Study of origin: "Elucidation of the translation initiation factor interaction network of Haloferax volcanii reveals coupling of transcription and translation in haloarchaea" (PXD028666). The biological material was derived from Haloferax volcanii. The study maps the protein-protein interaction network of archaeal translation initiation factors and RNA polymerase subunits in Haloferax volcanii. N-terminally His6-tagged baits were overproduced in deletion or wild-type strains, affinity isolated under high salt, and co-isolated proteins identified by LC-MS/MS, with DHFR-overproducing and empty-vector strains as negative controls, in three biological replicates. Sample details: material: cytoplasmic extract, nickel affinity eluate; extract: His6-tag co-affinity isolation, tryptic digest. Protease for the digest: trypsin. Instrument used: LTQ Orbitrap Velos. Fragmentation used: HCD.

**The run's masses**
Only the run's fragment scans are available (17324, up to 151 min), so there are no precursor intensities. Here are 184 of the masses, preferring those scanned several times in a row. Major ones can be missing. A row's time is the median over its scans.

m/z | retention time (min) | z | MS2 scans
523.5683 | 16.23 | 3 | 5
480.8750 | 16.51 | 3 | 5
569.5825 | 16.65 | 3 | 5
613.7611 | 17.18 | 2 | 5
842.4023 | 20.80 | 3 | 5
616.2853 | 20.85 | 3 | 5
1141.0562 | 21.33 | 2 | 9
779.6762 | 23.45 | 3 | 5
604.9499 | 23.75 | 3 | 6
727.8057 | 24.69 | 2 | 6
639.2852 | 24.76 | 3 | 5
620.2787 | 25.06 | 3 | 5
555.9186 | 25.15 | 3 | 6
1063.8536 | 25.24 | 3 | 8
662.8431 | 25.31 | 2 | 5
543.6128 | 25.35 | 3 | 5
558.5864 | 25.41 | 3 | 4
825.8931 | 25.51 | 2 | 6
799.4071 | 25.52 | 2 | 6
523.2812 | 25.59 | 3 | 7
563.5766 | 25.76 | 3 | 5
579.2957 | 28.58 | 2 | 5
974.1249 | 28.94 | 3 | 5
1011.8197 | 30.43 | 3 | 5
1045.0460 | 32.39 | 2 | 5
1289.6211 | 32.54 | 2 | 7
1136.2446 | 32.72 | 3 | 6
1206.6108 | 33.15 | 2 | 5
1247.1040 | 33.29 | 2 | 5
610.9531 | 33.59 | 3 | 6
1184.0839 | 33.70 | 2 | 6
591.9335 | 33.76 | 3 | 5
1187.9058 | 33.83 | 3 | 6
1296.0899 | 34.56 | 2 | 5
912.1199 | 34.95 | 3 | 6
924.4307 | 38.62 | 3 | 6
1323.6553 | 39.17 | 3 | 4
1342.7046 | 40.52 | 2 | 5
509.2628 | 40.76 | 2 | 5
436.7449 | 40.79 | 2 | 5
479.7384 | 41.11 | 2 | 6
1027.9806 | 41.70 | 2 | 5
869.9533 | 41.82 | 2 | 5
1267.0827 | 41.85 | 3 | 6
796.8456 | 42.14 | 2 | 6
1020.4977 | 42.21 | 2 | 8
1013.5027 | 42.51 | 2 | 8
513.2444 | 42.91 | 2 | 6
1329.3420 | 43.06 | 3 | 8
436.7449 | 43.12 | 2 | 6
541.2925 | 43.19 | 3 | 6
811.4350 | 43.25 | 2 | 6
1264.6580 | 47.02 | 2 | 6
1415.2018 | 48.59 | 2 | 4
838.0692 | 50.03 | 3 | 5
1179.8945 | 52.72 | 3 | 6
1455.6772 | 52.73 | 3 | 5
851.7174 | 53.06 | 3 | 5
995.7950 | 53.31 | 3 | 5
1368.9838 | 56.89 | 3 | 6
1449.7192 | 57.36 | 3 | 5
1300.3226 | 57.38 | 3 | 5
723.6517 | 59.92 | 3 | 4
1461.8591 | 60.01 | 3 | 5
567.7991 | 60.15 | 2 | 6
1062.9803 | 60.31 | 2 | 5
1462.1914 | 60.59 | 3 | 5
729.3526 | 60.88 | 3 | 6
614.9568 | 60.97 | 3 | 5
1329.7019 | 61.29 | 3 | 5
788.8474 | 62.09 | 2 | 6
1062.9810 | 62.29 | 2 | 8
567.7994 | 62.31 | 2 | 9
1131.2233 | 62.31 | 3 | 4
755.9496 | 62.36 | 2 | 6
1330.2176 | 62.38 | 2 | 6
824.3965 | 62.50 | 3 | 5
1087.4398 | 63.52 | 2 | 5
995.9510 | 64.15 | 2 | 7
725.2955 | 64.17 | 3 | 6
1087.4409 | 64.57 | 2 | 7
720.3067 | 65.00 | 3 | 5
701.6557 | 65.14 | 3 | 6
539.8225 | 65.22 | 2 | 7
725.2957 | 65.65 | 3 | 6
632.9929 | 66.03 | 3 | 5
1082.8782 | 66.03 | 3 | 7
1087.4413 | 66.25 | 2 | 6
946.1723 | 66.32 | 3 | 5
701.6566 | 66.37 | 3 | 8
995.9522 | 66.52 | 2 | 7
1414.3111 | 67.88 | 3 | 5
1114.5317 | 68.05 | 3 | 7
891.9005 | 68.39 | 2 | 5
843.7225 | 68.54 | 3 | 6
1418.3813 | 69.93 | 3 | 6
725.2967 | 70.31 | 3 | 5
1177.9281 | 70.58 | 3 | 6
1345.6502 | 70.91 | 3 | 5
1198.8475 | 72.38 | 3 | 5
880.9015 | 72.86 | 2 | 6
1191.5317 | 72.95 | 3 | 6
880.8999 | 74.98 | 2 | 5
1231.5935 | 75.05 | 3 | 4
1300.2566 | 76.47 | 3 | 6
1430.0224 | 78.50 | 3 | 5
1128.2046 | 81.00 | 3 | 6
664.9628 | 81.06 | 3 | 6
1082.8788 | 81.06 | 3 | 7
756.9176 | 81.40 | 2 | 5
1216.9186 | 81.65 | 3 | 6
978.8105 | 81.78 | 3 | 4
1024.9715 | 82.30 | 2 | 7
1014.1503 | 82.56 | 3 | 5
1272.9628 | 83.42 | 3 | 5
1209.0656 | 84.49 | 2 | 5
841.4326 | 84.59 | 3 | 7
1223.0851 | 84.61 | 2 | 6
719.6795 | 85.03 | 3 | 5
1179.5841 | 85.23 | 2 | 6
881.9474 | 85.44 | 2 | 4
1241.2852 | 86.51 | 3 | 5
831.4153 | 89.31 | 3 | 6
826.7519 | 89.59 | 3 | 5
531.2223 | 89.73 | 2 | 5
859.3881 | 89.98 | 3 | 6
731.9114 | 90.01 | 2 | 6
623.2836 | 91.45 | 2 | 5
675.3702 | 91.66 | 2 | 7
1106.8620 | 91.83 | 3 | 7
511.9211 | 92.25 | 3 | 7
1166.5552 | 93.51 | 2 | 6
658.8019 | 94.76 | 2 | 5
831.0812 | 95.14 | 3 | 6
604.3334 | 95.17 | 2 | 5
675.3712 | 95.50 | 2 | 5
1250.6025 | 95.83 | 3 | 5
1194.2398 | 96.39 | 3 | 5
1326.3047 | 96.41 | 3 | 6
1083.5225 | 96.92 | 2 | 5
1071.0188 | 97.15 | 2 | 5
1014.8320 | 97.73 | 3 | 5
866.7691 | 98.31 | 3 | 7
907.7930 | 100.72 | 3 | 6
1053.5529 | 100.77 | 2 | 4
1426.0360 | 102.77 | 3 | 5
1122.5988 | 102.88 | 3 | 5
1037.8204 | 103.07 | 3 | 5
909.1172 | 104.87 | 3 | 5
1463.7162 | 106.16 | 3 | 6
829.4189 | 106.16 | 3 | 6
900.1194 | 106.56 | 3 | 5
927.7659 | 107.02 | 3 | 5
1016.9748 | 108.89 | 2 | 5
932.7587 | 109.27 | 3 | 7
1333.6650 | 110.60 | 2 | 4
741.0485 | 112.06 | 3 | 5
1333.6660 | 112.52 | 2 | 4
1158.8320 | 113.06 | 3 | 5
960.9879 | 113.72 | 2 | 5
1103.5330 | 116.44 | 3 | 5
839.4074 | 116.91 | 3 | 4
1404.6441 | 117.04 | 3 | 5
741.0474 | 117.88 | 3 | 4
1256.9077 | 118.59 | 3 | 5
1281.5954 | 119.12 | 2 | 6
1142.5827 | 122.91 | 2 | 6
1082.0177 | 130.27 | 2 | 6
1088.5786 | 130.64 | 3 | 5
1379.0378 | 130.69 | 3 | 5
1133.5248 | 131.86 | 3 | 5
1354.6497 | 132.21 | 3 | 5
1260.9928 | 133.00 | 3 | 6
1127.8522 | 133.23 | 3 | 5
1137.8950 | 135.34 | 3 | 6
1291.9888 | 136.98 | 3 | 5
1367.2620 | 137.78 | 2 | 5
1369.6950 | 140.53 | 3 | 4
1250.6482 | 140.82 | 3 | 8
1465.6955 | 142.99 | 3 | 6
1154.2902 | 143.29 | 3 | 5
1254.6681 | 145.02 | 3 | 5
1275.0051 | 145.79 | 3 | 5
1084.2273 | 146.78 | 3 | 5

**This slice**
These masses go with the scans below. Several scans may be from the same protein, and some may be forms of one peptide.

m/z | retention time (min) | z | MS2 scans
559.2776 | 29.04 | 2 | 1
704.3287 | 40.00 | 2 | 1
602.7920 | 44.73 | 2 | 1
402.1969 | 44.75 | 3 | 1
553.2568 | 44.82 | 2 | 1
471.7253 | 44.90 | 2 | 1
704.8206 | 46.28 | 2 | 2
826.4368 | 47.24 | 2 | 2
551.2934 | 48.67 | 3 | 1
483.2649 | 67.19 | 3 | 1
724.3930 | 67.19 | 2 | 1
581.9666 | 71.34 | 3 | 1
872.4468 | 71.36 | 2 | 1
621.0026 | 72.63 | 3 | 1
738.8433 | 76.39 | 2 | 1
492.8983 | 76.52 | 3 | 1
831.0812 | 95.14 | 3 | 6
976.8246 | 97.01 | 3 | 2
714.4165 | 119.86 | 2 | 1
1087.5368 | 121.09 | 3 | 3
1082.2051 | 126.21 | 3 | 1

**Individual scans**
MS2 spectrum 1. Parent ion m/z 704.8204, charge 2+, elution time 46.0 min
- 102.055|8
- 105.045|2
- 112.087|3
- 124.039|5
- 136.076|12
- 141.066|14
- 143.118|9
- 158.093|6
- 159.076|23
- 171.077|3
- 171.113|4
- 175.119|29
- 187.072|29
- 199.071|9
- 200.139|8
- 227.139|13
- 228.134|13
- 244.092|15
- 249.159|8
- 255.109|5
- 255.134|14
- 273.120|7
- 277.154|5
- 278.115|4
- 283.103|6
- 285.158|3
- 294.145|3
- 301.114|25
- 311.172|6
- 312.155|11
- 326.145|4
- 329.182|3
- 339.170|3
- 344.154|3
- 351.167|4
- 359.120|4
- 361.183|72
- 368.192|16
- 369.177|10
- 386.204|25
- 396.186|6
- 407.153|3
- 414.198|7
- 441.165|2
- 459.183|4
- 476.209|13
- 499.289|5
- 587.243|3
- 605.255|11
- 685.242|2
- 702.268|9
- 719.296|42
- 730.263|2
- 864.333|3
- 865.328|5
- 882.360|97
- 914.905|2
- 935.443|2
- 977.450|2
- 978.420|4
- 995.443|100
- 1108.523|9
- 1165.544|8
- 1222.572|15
Rank 1: GEGGILYNEN[Deamidated]GER
Reliability: high
Explained peaks: 102.06 imm(E), 112.09 imm(R-17), 136.08 imm(Y), 143.12 GI-28 internal, 158.09 y1-17, 159.08 a2, 171.11 GI internal, 175.12 y1, 187.07 b2, 228.13 GGI internal, 244.09 b3, 249.16 LY-28 internal, 273.12 a4, 277.15 LY internal, 278.12 YN internal, 283.10 b4-18, 301.11 b4, 344.15 y3-17, 359.12 NEN[Deamidated] internal, 361.18 y3, 386.20 a5, 396.19 b5-18, 407.15 YNE internal, 414.20 b5, 459.18 y4-17, 476.21 y4, 587.24 y5-18, 605.26 y5, 702.27 y6-17, 719.30 y6, 865.33 y7-17, 882.36 y7, 978.42 y8-17, 995.44 y8, 1108.52 y9, 1165.54 y10, 1222.57 y11

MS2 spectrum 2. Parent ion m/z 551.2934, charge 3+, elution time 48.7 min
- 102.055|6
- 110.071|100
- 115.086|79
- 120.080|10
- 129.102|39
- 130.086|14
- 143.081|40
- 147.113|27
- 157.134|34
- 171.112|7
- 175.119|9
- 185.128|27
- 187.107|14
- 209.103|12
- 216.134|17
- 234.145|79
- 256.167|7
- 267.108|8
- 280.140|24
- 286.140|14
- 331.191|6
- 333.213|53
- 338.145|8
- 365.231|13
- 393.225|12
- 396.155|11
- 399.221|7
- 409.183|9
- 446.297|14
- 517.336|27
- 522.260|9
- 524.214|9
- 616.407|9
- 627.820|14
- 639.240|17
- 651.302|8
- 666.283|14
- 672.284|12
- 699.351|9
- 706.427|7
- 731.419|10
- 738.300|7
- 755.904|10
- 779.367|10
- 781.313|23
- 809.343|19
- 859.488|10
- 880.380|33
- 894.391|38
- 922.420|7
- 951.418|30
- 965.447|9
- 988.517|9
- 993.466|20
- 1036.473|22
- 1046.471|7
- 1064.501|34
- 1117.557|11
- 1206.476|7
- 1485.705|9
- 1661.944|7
Rank 1: AAIAAHEEGADVAIVSK
Reliability: high
Explained peaks: 102.06 imm(E), 110.07 imm(H), 115.09 a2, 129.10 y1-18, 130.09 y1-17, 143.08 b2, 147.11 y1, 157.13 AI-28 internal, 171.11 VA internal, 185.13 AI internal, 187.11 VS internal, 209.10 AH internal, 216.13 y2-18, 234.15 y2, 256.17 b3, 267.11 HE internal, 280.14 AAH internal, 286.14 ADV internal, 333.21 y3, 338.15 AHE internal, 393.23 y8-17^2+, 399.22 DVAI internal, 409.18 AAHE internal, 446.30 y4, 517.34 y5, 616.41 y6, 627.82 y12^2+, 731.42 y7, 859.49 y9, 988.52 y10, 1036.47 b11, 1117.56 y11

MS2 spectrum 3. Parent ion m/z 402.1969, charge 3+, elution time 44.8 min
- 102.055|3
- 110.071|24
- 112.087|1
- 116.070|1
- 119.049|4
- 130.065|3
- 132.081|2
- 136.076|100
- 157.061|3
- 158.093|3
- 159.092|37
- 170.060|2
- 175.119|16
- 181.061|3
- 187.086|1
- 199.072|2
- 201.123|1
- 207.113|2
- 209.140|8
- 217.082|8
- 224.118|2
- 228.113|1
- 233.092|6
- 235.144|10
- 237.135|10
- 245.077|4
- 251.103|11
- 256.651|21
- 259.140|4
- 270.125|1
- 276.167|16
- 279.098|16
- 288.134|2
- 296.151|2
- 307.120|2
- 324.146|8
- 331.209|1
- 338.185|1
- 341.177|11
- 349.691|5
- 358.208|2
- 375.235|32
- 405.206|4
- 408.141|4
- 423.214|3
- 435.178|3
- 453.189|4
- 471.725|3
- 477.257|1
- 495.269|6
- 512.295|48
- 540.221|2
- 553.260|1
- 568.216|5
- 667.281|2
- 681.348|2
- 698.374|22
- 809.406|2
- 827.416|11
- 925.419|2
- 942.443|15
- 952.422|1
Rank 1: VYDEWHVTR
Reliability: high
Explained peaks: 102.06 imm(E), 110.07 imm(H), 112.09 imm(R-17), 136.08 imm(Y), 158.09 y1-17, 159.09 imm(W), 175.12 y1, 201.12 VT internal, 209.14 HV-28 internal, 217.08 DE-28 internal, 235.14 a2, 237.14 HV internal, 245.08 DE internal, 251.10 YD-28 internal, 256.65 y4^2+, 259.14 y2-17, 276.17 y2, 279.10 YD internal, 296.15 WH-28 internal, 324.15 WH internal, 338.19 HVT internal, 341.18 y5-17^2+, 349.69 y5^2+, 358.21 y3-17, 375.24 y3, 405.21 y6-18^2+, 408.14 YDE internal, 423.21 WHV internal, 435.18 EWH-18 internal, 453.19 EWH internal, 471.73 y7^2+, 495.27 y4-17, 512.30 y4, 553.26 y8^2+, 568.22 DEWH internal, 681.35 y5-17, 698.37 y5, 809.41 y6-18, 827.42 y6, 925.42 y7-17, 942.44 y7

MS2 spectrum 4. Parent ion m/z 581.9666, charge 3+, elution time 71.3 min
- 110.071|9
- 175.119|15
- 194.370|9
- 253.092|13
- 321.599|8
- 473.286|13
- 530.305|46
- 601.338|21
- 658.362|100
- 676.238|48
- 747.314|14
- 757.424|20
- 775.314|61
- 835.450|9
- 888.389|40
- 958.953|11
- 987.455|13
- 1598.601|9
Rank 1: MYEHDVIVVGAGGAGLR
Reliability: high
Explained peaks: 110.07 imm(H), 175.12 y1, 253.09 HD internal, 473.29 y5, 530.31 y6, 601.34 y7, 658.36 y8, 676.24 b5, 747.31 a6, 757.42 y9, 775.31 b6, 888.39 b7, 987.46 b8

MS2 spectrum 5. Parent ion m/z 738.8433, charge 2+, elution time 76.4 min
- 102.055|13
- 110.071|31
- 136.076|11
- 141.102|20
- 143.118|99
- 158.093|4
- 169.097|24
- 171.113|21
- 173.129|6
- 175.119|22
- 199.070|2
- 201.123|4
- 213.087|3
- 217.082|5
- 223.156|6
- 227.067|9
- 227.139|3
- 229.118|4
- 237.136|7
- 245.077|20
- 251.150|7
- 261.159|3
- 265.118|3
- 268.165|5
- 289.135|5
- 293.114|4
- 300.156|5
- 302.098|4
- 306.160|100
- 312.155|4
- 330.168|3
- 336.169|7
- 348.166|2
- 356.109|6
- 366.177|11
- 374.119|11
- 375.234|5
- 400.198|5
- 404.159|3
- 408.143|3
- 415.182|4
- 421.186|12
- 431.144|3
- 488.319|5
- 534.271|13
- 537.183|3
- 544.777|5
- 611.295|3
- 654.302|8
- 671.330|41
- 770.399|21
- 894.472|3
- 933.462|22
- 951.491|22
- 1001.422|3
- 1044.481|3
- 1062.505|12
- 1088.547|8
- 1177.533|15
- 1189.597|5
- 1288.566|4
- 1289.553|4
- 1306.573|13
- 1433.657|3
Rank 1: GIEDEYVHLDMR
Reliability: high
Explained peaks: 102.06 imm(E), 110.07 imm(H), 136.08 imm(Y), 143.12 a2, 158.09 y1-17, 171.11 b2, 175.12 y1, 201.12 LD-28 internal, 217.08 ED-28 internal, 223.16 HL-28 internal, 227.07 ED-18 internal, 229.12 LD internal, 237.14 VH internal, 245.08 ED internal, 251.15 HL internal, 265.12 EY-28 internal, 289.14 y2-17, 293.11 EY internal, 300.16 b3, 306.16 y2, 356.11 EDE-18 internal, 366.18 HLD internal, 374.12 EDE internal, 400.20 YVH internal, 404.16 y3-17, 408.14 DEY internal, 415.18 b4, 421.19 y3, 534.27 y4, 537.18 EDEY internal, 654.30 y5-17, 671.33 y5, 770.40 y6, 933.46 y7, 1062.51 y8, 1177.53 y9, 1288.57 y10-18, 1289.55 y10-17, 1306.57 y10

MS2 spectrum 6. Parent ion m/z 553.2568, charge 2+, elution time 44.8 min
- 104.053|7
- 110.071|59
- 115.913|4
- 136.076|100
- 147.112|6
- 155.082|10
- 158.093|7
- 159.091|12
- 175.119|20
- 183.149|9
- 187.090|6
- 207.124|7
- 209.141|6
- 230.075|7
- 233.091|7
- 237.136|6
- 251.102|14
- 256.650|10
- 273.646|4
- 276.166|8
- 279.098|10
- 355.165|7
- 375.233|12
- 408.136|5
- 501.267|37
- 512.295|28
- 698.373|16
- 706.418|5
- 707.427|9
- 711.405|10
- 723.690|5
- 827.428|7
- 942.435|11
Compared with scan 3, this peptide measures about 99.07 Da lighter. Recurring here: scan 3's y1, y2, y3, y4, y4^2+, y5, y6 and y7.
Rank 1: YDEWHVTR
Reliability: high
Explained peaks: 110.07 imm(H), 136.08 imm(Y), 158.09 y1-17, 159.09 imm(W), 175.12 y1, 209.14 HV-28 internal, 237.14 HV internal, 251.10 a2, 256.65 y4^2+, 276.17 y2, 279.10 b2, 375.23 y3, 408.14 b3, 512.30 y4, 698.37 y5, 827.43 y6, 942.44 y7

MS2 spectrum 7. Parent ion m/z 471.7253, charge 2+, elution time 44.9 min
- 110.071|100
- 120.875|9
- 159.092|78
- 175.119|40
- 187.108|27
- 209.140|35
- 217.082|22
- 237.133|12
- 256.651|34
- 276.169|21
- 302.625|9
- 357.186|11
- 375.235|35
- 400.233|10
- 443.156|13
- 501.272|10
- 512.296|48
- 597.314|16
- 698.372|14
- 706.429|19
Compared with scan 6, the neutral mass is about 163.06 Da lighter. Recurring here: scan 6's y1, y2, y3, y4, y4^2+ and y5.
Rank 1: DEWHVTR
Reliability: high
Explained peaks: 110.07 imm(H), 159.09 imm(W), 175.12 y1, 209.14 HV-28 internal, 217.08 a2, 237.13 HV internal, 256.65 y4^2+, 276.17 y2, 375.24 y3, 512.30 y4, 698.37 y5

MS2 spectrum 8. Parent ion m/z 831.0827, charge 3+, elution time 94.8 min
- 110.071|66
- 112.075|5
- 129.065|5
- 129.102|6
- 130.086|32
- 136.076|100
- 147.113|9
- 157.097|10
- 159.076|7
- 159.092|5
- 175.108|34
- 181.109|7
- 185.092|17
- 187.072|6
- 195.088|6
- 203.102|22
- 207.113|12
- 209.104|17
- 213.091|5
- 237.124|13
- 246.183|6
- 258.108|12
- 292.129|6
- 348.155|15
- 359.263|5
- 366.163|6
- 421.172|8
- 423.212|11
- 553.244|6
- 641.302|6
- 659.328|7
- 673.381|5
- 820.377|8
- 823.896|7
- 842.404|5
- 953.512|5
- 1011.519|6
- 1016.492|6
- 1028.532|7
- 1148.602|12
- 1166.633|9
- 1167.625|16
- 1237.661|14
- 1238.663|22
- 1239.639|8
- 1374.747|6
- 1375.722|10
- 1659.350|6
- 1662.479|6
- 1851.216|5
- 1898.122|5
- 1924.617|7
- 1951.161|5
Rank 1: TTYAGAETGHQLLHTMYEQLVK
Reliability: fairly high
Explained peaks: 110.07 imm(H), 129.07 AG internal, 129.10 y1-18, 130.09 y1-17, 136.08 imm(Y), 147.11 y1, 159.08 TG internal, 175.11 a2, 185.09 b2-18, 195.09 GH internal, 203.10 b2, 246.18 y2, 258.11 EQ internal, 292.13 YAG internal, 348.16 b3-18, 359.26 y3, 366.16 b3, 421.17 YEQ internal, 1011.52 y8, 1374.75 y11

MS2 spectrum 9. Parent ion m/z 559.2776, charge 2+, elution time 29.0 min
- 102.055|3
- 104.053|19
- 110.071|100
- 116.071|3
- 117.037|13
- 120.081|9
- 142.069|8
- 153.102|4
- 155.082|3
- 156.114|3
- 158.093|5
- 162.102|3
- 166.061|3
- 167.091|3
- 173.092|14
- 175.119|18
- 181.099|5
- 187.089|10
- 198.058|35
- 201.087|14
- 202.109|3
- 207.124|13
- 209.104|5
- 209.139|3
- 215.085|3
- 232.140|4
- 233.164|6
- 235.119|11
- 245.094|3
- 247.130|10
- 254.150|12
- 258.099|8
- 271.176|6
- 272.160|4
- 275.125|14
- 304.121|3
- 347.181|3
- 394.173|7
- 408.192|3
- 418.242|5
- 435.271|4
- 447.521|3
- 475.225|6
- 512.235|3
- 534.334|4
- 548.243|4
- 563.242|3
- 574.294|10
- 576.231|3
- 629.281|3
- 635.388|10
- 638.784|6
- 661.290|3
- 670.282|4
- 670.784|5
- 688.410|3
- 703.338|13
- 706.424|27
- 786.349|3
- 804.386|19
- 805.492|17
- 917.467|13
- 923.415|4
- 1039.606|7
Rank 1: AELTEVNEGR
Reliability: high
Explained peaks: 102.06 imm(E), 158.09 y1-17, 173.09 a2, 175.12 y1, 201.09 b2, 232.14 y2, 475.23 y4, 574.29 y5, 703.34 y6, 804.39 y7, 917.47 y8

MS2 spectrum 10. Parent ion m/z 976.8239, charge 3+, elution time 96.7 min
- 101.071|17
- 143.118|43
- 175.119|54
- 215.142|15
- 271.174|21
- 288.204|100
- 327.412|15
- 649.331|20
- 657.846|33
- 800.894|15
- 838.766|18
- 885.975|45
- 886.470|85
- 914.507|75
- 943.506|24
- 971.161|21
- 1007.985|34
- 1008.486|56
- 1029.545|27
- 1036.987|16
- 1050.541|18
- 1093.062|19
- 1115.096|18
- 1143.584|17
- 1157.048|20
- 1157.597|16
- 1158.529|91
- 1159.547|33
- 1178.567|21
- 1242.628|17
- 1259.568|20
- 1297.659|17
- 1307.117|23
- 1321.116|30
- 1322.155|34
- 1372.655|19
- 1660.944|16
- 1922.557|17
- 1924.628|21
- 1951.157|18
Rank 1: AVEDERETIDTLLEREDGIQQAEIR
Reliability: fairly high
Explained peaks: 101.07 imm(Q), 143.12 a2, 175.12 y1, 271.17 y2-17, 288.20 y2, 649.33 y11-17^2+, 657.85 y11^2+, 885.98 y15^2+, 886.47 y15^2+ isotope, 914.51 y8, 971.16 precursor-17^3+, 1007.99 b17^2+, 1008.49 b17^2+ isotope, 1029.55 y9, 1050.54 y18^2+, 1157.05 b20^2+, 1158.53 b10, 1259.57 b11, 1297.66 y11-17, 1321.12 b23^2+, 1372.66 b12

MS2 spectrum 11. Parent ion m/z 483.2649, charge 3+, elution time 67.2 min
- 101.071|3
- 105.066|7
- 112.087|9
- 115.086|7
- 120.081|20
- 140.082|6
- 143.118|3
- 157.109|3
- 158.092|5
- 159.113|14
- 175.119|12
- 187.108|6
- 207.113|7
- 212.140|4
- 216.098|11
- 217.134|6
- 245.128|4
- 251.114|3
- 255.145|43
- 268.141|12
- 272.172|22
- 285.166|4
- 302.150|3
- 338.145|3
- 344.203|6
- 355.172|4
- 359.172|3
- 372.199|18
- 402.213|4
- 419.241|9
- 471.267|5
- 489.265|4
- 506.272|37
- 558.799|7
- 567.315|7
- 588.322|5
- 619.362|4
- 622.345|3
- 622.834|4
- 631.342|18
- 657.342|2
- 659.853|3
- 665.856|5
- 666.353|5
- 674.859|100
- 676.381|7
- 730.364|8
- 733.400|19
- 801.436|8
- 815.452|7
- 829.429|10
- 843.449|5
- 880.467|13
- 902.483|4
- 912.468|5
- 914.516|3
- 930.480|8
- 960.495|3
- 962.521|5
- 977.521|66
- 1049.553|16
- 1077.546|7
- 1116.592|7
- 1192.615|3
Rank 1: VSQRPFGGLSFPR
Reliability: high
Explained peaks: 101.07 imm(Q), 112.09 imm(R-17), 120.08 imm(F), 157.11 y1-18, 158.09 y1-17, 159.11 a2, 175.12 y1, 187.11 b2, 216.10 SQ internal, 245.13 y4-17^2+, 255.15 y2-17, 272.17 y2, 285.17 QR internal, 302.15 PFG internal, 359.17 PFGG internal, 372.20 SQR internal, 402.21 y3-17, 419.24 y3, 471.27 b4, 489.27 y9^2+, 506.27 y4, 558.80 y10-17^2+, 567.32 y10^2+, 619.36 y5, 622.35 y11-18^2+, 622.83 y11-17^2+, 631.34 y11^2+, 665.86 y12-18^2+, 666.35 y12-17^2+, 674.86 y12^2+, 676.38 y6, 733.40 y7, 801.44 a8, 829.43 b8, 880.47 y8, 960.50 y9-17, 977.52 y9, 1116.59 y10-17

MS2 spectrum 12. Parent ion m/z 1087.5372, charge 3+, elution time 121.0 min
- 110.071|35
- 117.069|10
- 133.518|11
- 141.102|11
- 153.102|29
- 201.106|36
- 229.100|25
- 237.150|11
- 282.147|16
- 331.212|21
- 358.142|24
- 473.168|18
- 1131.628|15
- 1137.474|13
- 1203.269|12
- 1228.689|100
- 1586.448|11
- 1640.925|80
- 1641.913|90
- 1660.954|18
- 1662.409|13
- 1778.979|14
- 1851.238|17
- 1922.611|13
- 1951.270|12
Rank 1: AGAPM[Oxidation]EDMEFIQFHPTTLPSTGVLITEGVR
Reliability: very low
Alternative assignments: AGAPMEDM[Oxidation]EFIQFHPTTLPSTGVLITEGVR [very low]
Too few site-determining ions to place the modification firmly.
Explained peaks (first sequence): 110.07 imm(H), 331.21 y3, 1131.63 y11, 1228.69 y12, 1640.93 y16

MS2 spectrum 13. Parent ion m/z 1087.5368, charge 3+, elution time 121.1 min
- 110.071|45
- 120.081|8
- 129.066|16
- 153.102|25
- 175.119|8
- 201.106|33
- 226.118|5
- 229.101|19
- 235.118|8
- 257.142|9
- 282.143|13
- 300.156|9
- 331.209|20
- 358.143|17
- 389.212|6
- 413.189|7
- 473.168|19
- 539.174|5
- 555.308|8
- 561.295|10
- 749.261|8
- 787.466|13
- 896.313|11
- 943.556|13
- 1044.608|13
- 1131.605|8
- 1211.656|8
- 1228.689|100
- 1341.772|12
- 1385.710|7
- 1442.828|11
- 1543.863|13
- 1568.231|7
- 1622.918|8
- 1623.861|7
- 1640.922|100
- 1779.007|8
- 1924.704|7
Rank 1: AGAPM[Oxidation]EDMEFIQFHPTTLPSTGVLITEGVR
Reliability: low
Alternative assignments: AGAPMEDM[Oxidation]EFIQFHPTTLPSTGVLITEGVR [low]
Too few site-determining ions to place the modification firmly.
Explained peaks (first sequence): 110.07 imm(H), 120.08 imm(F), 129.07 b2, 175.12 y1, 226.12 GAP internal, 235.12 HP internal, 282.14 PTT-18 internal, 300.16 PTT internal, 331.21 y3, 561.30 y5, 787.47 y7, 943.56 y9, 1044.61 y10, 1211.66 y12-17, 1228.69 y12, 1341.77 y13, 1442.83 y14, 1543.86 y15, 1622.92 y16-18, 1640.92 y16

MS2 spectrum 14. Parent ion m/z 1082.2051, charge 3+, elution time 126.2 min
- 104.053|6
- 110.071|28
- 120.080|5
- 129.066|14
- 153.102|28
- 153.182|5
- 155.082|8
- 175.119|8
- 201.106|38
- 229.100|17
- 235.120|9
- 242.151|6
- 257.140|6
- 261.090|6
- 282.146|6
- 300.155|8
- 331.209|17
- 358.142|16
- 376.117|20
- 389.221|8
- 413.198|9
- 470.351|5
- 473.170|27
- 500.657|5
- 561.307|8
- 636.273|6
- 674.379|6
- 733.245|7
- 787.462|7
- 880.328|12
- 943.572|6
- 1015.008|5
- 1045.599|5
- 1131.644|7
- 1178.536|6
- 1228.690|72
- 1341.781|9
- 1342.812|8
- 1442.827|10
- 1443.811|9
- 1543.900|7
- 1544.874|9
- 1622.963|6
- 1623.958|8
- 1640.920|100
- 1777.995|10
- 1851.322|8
Rank 1: AGAPMEDMEFIQFHPTTLPSTGVLITEGVR
Reliability: fairly high
Explained peaks: 104.05 imm(M), 110.07 imm(H), 120.08 imm(F), 129.07 b2, 175.12 y1, 201.11 PM-28 internal, 229.10 PM internal, 235.12 HP internal, 242.15 IQ internal, 261.09 ME internal, 282.15 PTT-18 internal, 300.16 PTT internal, 331.21 y3, 358.14 PME internal, 376.12 MED internal, 389.22 FIQ internal, 473.17 PMED internal, 561.31 y5, 674.38 y6, 787.46 y7, 943.57 y9, 1131.64 y11, 1228.69 y12, 1341.78 y13, 1442.83 y14, 1640.92 y16, 1778.00 y17

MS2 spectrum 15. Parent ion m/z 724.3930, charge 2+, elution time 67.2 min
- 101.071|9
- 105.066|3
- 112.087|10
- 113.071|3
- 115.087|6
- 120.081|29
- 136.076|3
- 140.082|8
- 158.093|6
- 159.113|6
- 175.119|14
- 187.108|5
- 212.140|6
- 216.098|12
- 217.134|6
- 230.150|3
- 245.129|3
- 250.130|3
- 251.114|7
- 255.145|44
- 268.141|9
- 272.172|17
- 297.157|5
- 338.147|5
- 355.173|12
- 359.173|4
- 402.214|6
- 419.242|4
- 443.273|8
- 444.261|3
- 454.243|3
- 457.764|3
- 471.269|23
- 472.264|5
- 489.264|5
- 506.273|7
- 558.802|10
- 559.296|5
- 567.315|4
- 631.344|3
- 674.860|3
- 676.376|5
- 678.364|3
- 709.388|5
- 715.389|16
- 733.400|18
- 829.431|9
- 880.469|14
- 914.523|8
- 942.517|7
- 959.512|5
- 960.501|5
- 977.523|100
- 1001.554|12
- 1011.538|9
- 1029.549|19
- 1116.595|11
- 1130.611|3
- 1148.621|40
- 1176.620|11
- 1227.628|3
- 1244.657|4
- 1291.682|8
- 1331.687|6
The same neutral mass as scan 11, in a different charge state and at about the same time. The peaks in common include that scan's y6, y7, y8, y9, y9^2+, y10^2+, y11^2+ and y12^2+.
Rank 1: VSQRPFGGLSFPR
Reliability: high
Explained peaks: 101.07 imm(Q), 112.09 imm(R-17), 120.08 imm(F), 158.09 y1-17, 159.11 a2, 175.12 y1, 187.11 b2, 216.10 SQ internal, 217.13 PF-28 internal, 245.13 PF internal, 255.15 y2-17, 272.17 y2, 297.16 b3-18, 359.17 PFGG internal, 402.21 y3-17, 419.24 y3, 443.27 a4, 454.24 b4-17, 471.27 b4, 489.26 y9^2+, 506.27 y4, 558.80 y10-17^2+, 567.32 y10^2+, 631.34 y11^2+, 674.86 y12^2+, 676.38 y6, 715.39 b6, 733.40 y7, 829.43 b8, 880.47 y8, 914.52 a9, 942.52 b9, 959.51 y9-18, 960.50 y9-17, 977.52 y9, 1001.55 a10, 1011.54 b10-18, 1029.55 b10, 1116.60 y10-17, 1148.62 a11, 1176.62 b11, 1244.66 y11-17, 1331.69 y12-17

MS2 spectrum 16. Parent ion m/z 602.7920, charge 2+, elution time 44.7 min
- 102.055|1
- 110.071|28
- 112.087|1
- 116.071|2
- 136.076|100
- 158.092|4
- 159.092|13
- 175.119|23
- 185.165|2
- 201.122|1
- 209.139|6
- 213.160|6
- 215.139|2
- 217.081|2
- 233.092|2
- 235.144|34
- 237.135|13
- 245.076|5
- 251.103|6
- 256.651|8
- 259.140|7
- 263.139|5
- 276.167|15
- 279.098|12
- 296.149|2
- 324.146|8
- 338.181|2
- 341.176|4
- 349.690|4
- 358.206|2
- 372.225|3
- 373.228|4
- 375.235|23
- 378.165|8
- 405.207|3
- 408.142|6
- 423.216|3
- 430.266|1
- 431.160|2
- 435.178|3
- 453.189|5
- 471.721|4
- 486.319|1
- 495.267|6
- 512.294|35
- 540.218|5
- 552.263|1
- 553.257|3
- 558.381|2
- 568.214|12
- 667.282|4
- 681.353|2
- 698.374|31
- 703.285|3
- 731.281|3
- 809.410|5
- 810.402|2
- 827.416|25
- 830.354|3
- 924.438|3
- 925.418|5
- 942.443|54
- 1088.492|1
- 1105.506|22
Same neutral mass as scan 3, in a different charge state and at about the same time. The peaks in common include that scan's y4, y4^2+, y5, y5^2+, y6, y7, y7^2+ and y8^2+.
Rank 1: VYDEWHVTR
Reliability: high
Explained peaks: 102.06 imm(E), 110.07 imm(H), 112.09 imm(R-17), 136.08 imm(Y), 158.09 y1-17, 159.09 imm(W), 175.12 y1, 201.12 VT internal, 209.14 HV-28 internal, 217.08 DE-28 internal, 235.14 a2, 237.14 HV internal, 245.08 DE internal, 251.10 YD-28 internal, 256.65 y4^2+, 259.14 y2-17, 263.14 b2, 276.17 y2, 279.10 YD internal, 296.15 WH-28 internal, 324.15 WH internal, 338.18 HVT internal, 341.18 y5-17^2+, 349.69 y5^2+, 358.21 y3-17, 375.24 y3, 378.17 b3, 405.21 y6-18^2+, 408.14 YDE internal, 423.22 WHV internal, 435.18 EWH-18 internal, 453.19 EWH internal, 471.72 y7^2+, 495.27 y4-17, 512.29 y4, 553.26 y8^2+, 568.21 DEWH internal, 681.35 y5-17, 698.37 y5, 809.41 y6-18, 827.42 y6, 830.35 b6, 924.44 y7-18, 925.42 y7-17, 942.44 y7, 1105.51 y8

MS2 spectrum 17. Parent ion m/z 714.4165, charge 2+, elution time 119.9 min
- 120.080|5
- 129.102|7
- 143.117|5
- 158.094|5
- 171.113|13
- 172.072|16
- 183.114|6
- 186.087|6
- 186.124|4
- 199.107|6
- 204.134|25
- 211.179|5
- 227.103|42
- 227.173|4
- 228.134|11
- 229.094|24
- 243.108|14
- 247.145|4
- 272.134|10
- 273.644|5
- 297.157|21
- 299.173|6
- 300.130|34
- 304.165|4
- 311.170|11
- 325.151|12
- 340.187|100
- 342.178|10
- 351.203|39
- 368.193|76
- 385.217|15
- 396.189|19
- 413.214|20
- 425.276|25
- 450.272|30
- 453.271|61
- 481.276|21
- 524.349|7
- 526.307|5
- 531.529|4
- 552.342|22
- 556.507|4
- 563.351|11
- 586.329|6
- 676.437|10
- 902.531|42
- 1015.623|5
Rank 1: LGGNALPELIVFGK
Reliability: high
Explained peaks: 120.08 imm(F), 129.10 y1-18, 143.12 a2, 171.11 b2, 186.12 y2-18, 204.13 y2, 228.13 b3, 229.09 GGN internal, 243.11 GNA internal, 299.17 NAL internal, 300.13 GGNA internal, 304.17 VFG internal, 325.15 b4-17, 340.19 LPE internal, 342.18 b4, 351.20 y3, 385.22 a5, 396.19 b5-17, 413.21 b5, 450.27 y4, 453.27 LPEL internal, 552.34 PELIV internal, 563.35 y5, 676.44 y6, 902.53 y8, 1015.62 y9

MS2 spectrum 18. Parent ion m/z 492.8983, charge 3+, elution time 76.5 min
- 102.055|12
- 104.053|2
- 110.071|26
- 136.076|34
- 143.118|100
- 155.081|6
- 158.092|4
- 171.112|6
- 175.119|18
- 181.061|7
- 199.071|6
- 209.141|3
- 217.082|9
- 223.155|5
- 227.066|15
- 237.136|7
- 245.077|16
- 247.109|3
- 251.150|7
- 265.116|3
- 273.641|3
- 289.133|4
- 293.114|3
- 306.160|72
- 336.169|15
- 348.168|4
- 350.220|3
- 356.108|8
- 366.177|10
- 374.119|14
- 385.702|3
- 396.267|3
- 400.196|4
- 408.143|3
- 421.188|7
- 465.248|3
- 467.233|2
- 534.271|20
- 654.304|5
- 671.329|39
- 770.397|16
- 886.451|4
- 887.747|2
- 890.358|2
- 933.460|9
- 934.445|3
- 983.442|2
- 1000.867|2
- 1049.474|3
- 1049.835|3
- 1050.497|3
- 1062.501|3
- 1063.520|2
Same neutral mass as scan 5, in a different charge state and at about the same time. The peaks in common include that scan's y1, y2, y3, y4, y5, y6, y7 and y8.
Rank 1: GIEDEYVHLDMR
Reliability: high
Explained peaks: 102.06 imm(E), 104.05 imm(M), 110.07 imm(H), 136.08 imm(Y), 143.12 a2, 158.09 y1-17, 171.11 b2, 175.12 y1, 209.14 VH-28 internal, 217.08 ED-28 internal, 223.16 HL-28 internal, 227.07 ED-18 internal, 237.14 VH internal, 245.08 ED internal, 251.15 HL internal, 265.12 EY-28 internal, 289.13 y2-17, 293.11 EY internal, 306.16 y2, 336.17 y5^2+, 350.22 VHL internal, 356.11 EDE-18 internal, 366.18 HLD internal, 374.12 EDE internal, 385.70 y6^2+, 400.20 YVH internal, 408.14 DEY internal, 421.19 y3, 465.25 VHLD internal, 467.23 y7^2+, 534.27 y4, 654.30 y5-17, 671.33 y5, 770.40 y6, 933.46 y7, 1062.50 y8

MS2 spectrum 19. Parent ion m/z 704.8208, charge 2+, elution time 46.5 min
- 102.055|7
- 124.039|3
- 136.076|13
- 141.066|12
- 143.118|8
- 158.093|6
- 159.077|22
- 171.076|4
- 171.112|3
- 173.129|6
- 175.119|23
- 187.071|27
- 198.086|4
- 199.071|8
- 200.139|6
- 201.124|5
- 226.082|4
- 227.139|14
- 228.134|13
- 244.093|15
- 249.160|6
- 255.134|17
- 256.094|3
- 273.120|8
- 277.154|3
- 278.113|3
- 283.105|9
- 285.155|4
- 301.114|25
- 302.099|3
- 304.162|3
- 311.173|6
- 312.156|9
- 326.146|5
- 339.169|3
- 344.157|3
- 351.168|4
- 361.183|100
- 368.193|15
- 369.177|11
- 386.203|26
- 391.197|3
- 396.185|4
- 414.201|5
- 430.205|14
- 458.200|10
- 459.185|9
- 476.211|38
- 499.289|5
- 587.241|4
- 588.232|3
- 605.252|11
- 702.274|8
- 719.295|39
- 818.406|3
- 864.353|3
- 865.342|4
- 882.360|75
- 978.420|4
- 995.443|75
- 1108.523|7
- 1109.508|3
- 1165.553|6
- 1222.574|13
Same precursor as scan 1. The peaks in common include scan 1's y4, y5, y6, y7, y8, y9, y10 and y11.
Rank 1: GEGGILYNEN[Deamidated]GER
Reliability: high
Explained peaks: 102.06 imm(E), 136.08 imm(Y), 143.12 GI-28 internal, 158.09 y1-17, 159.08 a2, 171.11 GI internal, 175.12 y1, 187.07 b2, 226.08 b3-18, 228.13 GGI internal, 244.09 b3, 249.16 LY-28 internal, 273.12 a4, 277.15 LY internal, 278.11 YN internal, 283.11 b4-18, 301.11 b4, 302.10 EN[Deamidated]G internal, 304.16 y2, 344.16 y3-17, 361.18 y3, 386.20 a5, 391.20 LYN internal, 396.19 b5-18, 414.20 b5, 458.20 y4-18, 459.19 y4-17, 476.21 y4, 587.24 y5-18, 588.23 y5-17, 605.25 y5, 702.27 y6-17, 719.30 y6, 864.35 y7-18, 882.36 y7, 978.42 y8-17, 995.44 y8, 1108.52 y9, 1165.55 y10, 1222.57 y11

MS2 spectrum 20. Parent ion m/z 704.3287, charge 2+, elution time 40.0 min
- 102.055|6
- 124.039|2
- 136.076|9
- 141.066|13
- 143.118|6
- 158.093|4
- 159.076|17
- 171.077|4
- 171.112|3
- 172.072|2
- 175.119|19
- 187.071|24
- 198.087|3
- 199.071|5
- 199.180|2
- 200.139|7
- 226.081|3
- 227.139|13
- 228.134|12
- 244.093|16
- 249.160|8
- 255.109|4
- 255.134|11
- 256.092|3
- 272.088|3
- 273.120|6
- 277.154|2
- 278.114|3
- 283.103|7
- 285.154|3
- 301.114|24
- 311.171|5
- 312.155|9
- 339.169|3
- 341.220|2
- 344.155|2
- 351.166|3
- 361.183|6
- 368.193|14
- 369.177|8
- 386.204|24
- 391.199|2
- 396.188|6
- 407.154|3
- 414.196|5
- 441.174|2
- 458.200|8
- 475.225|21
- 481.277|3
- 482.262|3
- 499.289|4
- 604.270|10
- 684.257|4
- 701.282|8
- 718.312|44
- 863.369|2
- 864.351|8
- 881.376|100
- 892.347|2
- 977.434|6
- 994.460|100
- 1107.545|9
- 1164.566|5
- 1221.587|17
Relative to scan 1, this peptide measures about 0.98 Da lighter. The peaks in common include scan 1's b2, b3, b4, b5, y1 and y3. Moved by the same mass: scan 1's y4 to 475.23, y5 to 604.27, y6 to 718.31, y7 to 881.38, y8 to 994.46.
Rank 1: GEGGILYNENGER
Reliability: high
Explained peaks: 102.06 imm(E), 136.08 imm(Y), 143.12 GI-28 internal, 158.09 y1-17, 159.08 a2, 171.11 GI internal, 172.07 NG internal, 175.12 y1, 187.07 b2, 226.08 b3-18, 228.13 GGI internal, 244.09 b3, 249.16 LY-28 internal, 273.12 a4, 277.15 LY internal, 278.11 YN internal, 283.10 b4-18, 301.11 b4, 341.22 GGIL internal, 344.16 y3-17, 361.18 y3, 386.20 a5, 391.20 LYN internal, 396.19 b5-18, 407.15 YNE internal, 414.20 b5, 458.20 y4-17, 475.23 y4, 604.27 y5, 701.28 y6-17, 718.31 y6, 863.37 y7-18, 864.35 y7-17, 881.38 y7, 977.43 y8-17, 994.46 y8, 1107.55 y9, 1164.57 y10, 1221.59 y11

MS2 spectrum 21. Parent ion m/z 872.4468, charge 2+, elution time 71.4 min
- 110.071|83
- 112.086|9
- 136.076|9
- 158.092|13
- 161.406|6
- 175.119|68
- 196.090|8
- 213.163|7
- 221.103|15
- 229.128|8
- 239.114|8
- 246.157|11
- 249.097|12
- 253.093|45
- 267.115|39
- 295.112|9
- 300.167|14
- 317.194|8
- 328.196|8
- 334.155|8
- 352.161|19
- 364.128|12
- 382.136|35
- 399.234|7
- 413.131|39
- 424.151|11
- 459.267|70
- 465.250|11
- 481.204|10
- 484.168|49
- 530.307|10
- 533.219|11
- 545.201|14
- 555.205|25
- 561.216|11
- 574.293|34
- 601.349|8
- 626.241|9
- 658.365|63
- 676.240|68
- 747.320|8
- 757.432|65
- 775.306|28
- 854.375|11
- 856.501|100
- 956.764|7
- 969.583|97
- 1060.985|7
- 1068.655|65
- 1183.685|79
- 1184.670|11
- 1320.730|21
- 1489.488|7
The same neutral mass as scan 4, in a different charge state and at about the same time. Shared peaks include that scan's b5, b6, y1, y6, y7, y8 and y9.
Rank 1: MYEHDVIVVGAGGAGLR
Reliability: high
Explained peaks: 110.07 imm(H), 112.09 imm(R-17), 136.08 imm(Y), 158.09 y1-17, 175.12 y1, 253.09 HD internal, 267.12 a2, 295.11 b2, 328.20 y3-17, 352.16 HDV internal, 364.13 EHD-18 internal, 382.14 EHD internal, 399.23 y4-17, 424.15 b3, 465.25 HDVI internal, 481.20 EHDV internal, 530.31 y6, 533.22 a4, 545.20 YEHD internal, 561.22 b4, 601.35 y7, 658.37 y8, 676.24 b5, 757.43 y9, 775.31 b6, 856.50 y10, 969.58 y11, 1068.66 y12, 1183.69 y13, 1320.73 y14

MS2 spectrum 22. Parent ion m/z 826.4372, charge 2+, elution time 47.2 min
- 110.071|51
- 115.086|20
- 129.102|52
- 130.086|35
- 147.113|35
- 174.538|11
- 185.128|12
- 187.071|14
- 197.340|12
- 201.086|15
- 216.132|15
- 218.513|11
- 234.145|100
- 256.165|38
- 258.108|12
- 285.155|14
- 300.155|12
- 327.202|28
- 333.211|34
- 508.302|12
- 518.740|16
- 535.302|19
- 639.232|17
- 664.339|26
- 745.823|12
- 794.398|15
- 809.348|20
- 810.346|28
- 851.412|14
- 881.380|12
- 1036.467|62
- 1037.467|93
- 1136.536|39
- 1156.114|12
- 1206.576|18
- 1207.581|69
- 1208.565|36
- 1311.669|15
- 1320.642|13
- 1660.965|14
The same neutral mass as scan 2, in a different charge state. Shared peaks include scan 2's b3, b11, y1, y2 and y3.
Rank 1: AAIAAHEEGADVAIVSK
Reliability: high
Explained peaks: 110.07 imm(H), 115.09 a2, 129.10 y1-18, 130.09 y1-17, 147.11 y1, 185.13 AI internal, 187.07 EG internal, 216.13 y2-18, 234.15 y2, 256.17 b3, 258.11 EGA internal, 327.20 b4, 333.21 y3, 518.74 b11^2+, 535.30 b6, 664.34 b7, 1036.47 b11, 1206.58 b13

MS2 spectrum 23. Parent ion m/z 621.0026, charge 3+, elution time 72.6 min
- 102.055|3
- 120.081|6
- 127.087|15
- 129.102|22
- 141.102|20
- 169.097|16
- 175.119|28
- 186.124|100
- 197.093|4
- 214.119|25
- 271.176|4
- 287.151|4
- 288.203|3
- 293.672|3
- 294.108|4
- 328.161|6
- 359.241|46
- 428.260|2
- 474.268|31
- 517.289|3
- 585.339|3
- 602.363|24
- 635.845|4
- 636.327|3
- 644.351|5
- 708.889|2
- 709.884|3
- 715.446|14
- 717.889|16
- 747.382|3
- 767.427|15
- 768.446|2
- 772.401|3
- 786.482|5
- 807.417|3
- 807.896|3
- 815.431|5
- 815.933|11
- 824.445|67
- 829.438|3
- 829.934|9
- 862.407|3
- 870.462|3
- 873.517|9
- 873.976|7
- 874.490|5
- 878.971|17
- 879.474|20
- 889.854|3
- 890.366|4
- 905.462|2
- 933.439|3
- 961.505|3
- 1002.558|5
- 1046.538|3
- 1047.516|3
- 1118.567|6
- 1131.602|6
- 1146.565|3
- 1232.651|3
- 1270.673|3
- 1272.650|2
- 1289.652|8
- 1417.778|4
Rank 1: NVNVFREESALKDALR
Reliability: high
Explained peaks: 102.06 imm(E), 120.08 imm(F), 175.12 y1, 186.12 a2, 197.09 b2-17, 214.12 b2, 271.18 y2-17, 288.20 y2, 328.16 b3, 359.24 y3, 428.26 y8-18^2+, 474.27 y4, 517.29 NVFR internal, 585.34 y5-17, 602.36 y5, 635.85 y11-17^2+, 644.35 y11^2+, 708.89 y12-18^2+, 715.45 y6, 717.89 y12^2+, 767.43 y13^2+, 786.48 y7, 815.93 y14-17^2+, 824.45 y14^2+, 873.52 y8, 873.98 y15^2+, 1002.56 y9, 1131.60 y10, 1146.57 b10, 1270.67 y11-17

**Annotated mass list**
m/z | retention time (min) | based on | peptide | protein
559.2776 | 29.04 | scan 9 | AELTEVNEGR | succinate dehydrogenase (A0A8T5CNG6)
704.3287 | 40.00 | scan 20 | GEGGILYNENGER | succinate dehydrogenase (A0A8T5CNG6)
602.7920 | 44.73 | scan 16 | VYDEWHVTR | succinate dehydrogenase (A0A8T5CNG6)
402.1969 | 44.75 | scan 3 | VYDEWHVTR | succinate dehydrogenase (A0A8T5CNG6)
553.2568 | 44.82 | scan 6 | YDEWHVTR | succinate dehydrogenase (A0A8T5CNG6)
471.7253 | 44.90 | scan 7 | DEWHVTR | succinate dehydrogenase (A0A8T5CNG6)
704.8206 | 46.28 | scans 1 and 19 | GEGGILYNEN[Deamidated]GER | succinate dehydrogenase (A0A8T5CNG6)
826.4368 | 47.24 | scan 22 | AAIAAHEEGADVAIVSK | succinate dehydrogenase (A0A8T5CNG6)
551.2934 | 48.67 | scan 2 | AAIAAHEEGADVAIVSK | succinate dehydrogenase (A0A8T5CNG6)
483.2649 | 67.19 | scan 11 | VSQRPFGGLSFPR | succinate dehydrogenase (A0A8T5CNG6)
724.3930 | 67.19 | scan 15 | VSQRPFGGLSFPR | succinate dehydrogenase (A0A8T5CNG6)
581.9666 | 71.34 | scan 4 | MYEHDVIVVGAGGAGLR | succinate dehydrogenase (A0A8T5CNG6)
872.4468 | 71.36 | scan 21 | MYEHDVIVVGAGGAGLR | succinate dehydrogenase (A0A8T5CNG6)
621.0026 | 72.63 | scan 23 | NVNVFREESALKDALR | succinate dehydrogenase (A0A8T5CNG6)
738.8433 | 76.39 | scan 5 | GIEDEYVHLDMR | succinate dehydrogenase (A0A8T5CNG6)
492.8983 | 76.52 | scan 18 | GIEDEYVHLDMR | succinate dehydrogenase (A0A8T5CNG6)
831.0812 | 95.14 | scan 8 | TTYAGAETGHQLLHTMYEQLVK | succinate dehydrogenase (A0A8T5CNG6)
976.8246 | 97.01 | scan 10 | AVEDERETIDTLLEREDGIQQAEIR | succinate dehydrogenase (A0A8T5CNG6)
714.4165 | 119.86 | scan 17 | LGGNALPELIVFGK | succinate dehydrogenase (A0A8T5CNG6)
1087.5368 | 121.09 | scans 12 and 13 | AGAPM[Oxidation]EDMEFIQFHPTTLPSTGVLITEGVR (site uncertain) | succinate dehydrogenase (A0A8T5CNG6)
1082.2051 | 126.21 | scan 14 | AGAPMEDMEFIQFHPTTLPSTGVLITEGVR | succinate dehydrogenase (A0A8T5CNG6)

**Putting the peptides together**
- Scans 1, 2, 3, 4, 5, 6, 7, 8, 9, 10, 11, 13, 14, 15, 16, 17, 18, 19, 20, 21, 22 and 23: 14 peptides of succinate dehydrogenase (JK351_05205, A0A8T5CNG6). These scans cover residues 1-34, 108-142, 147-155, 222-264, 287-308, 382-395, 462-486 and 496-511 of its 615 residues. Scan 12 may belong here too.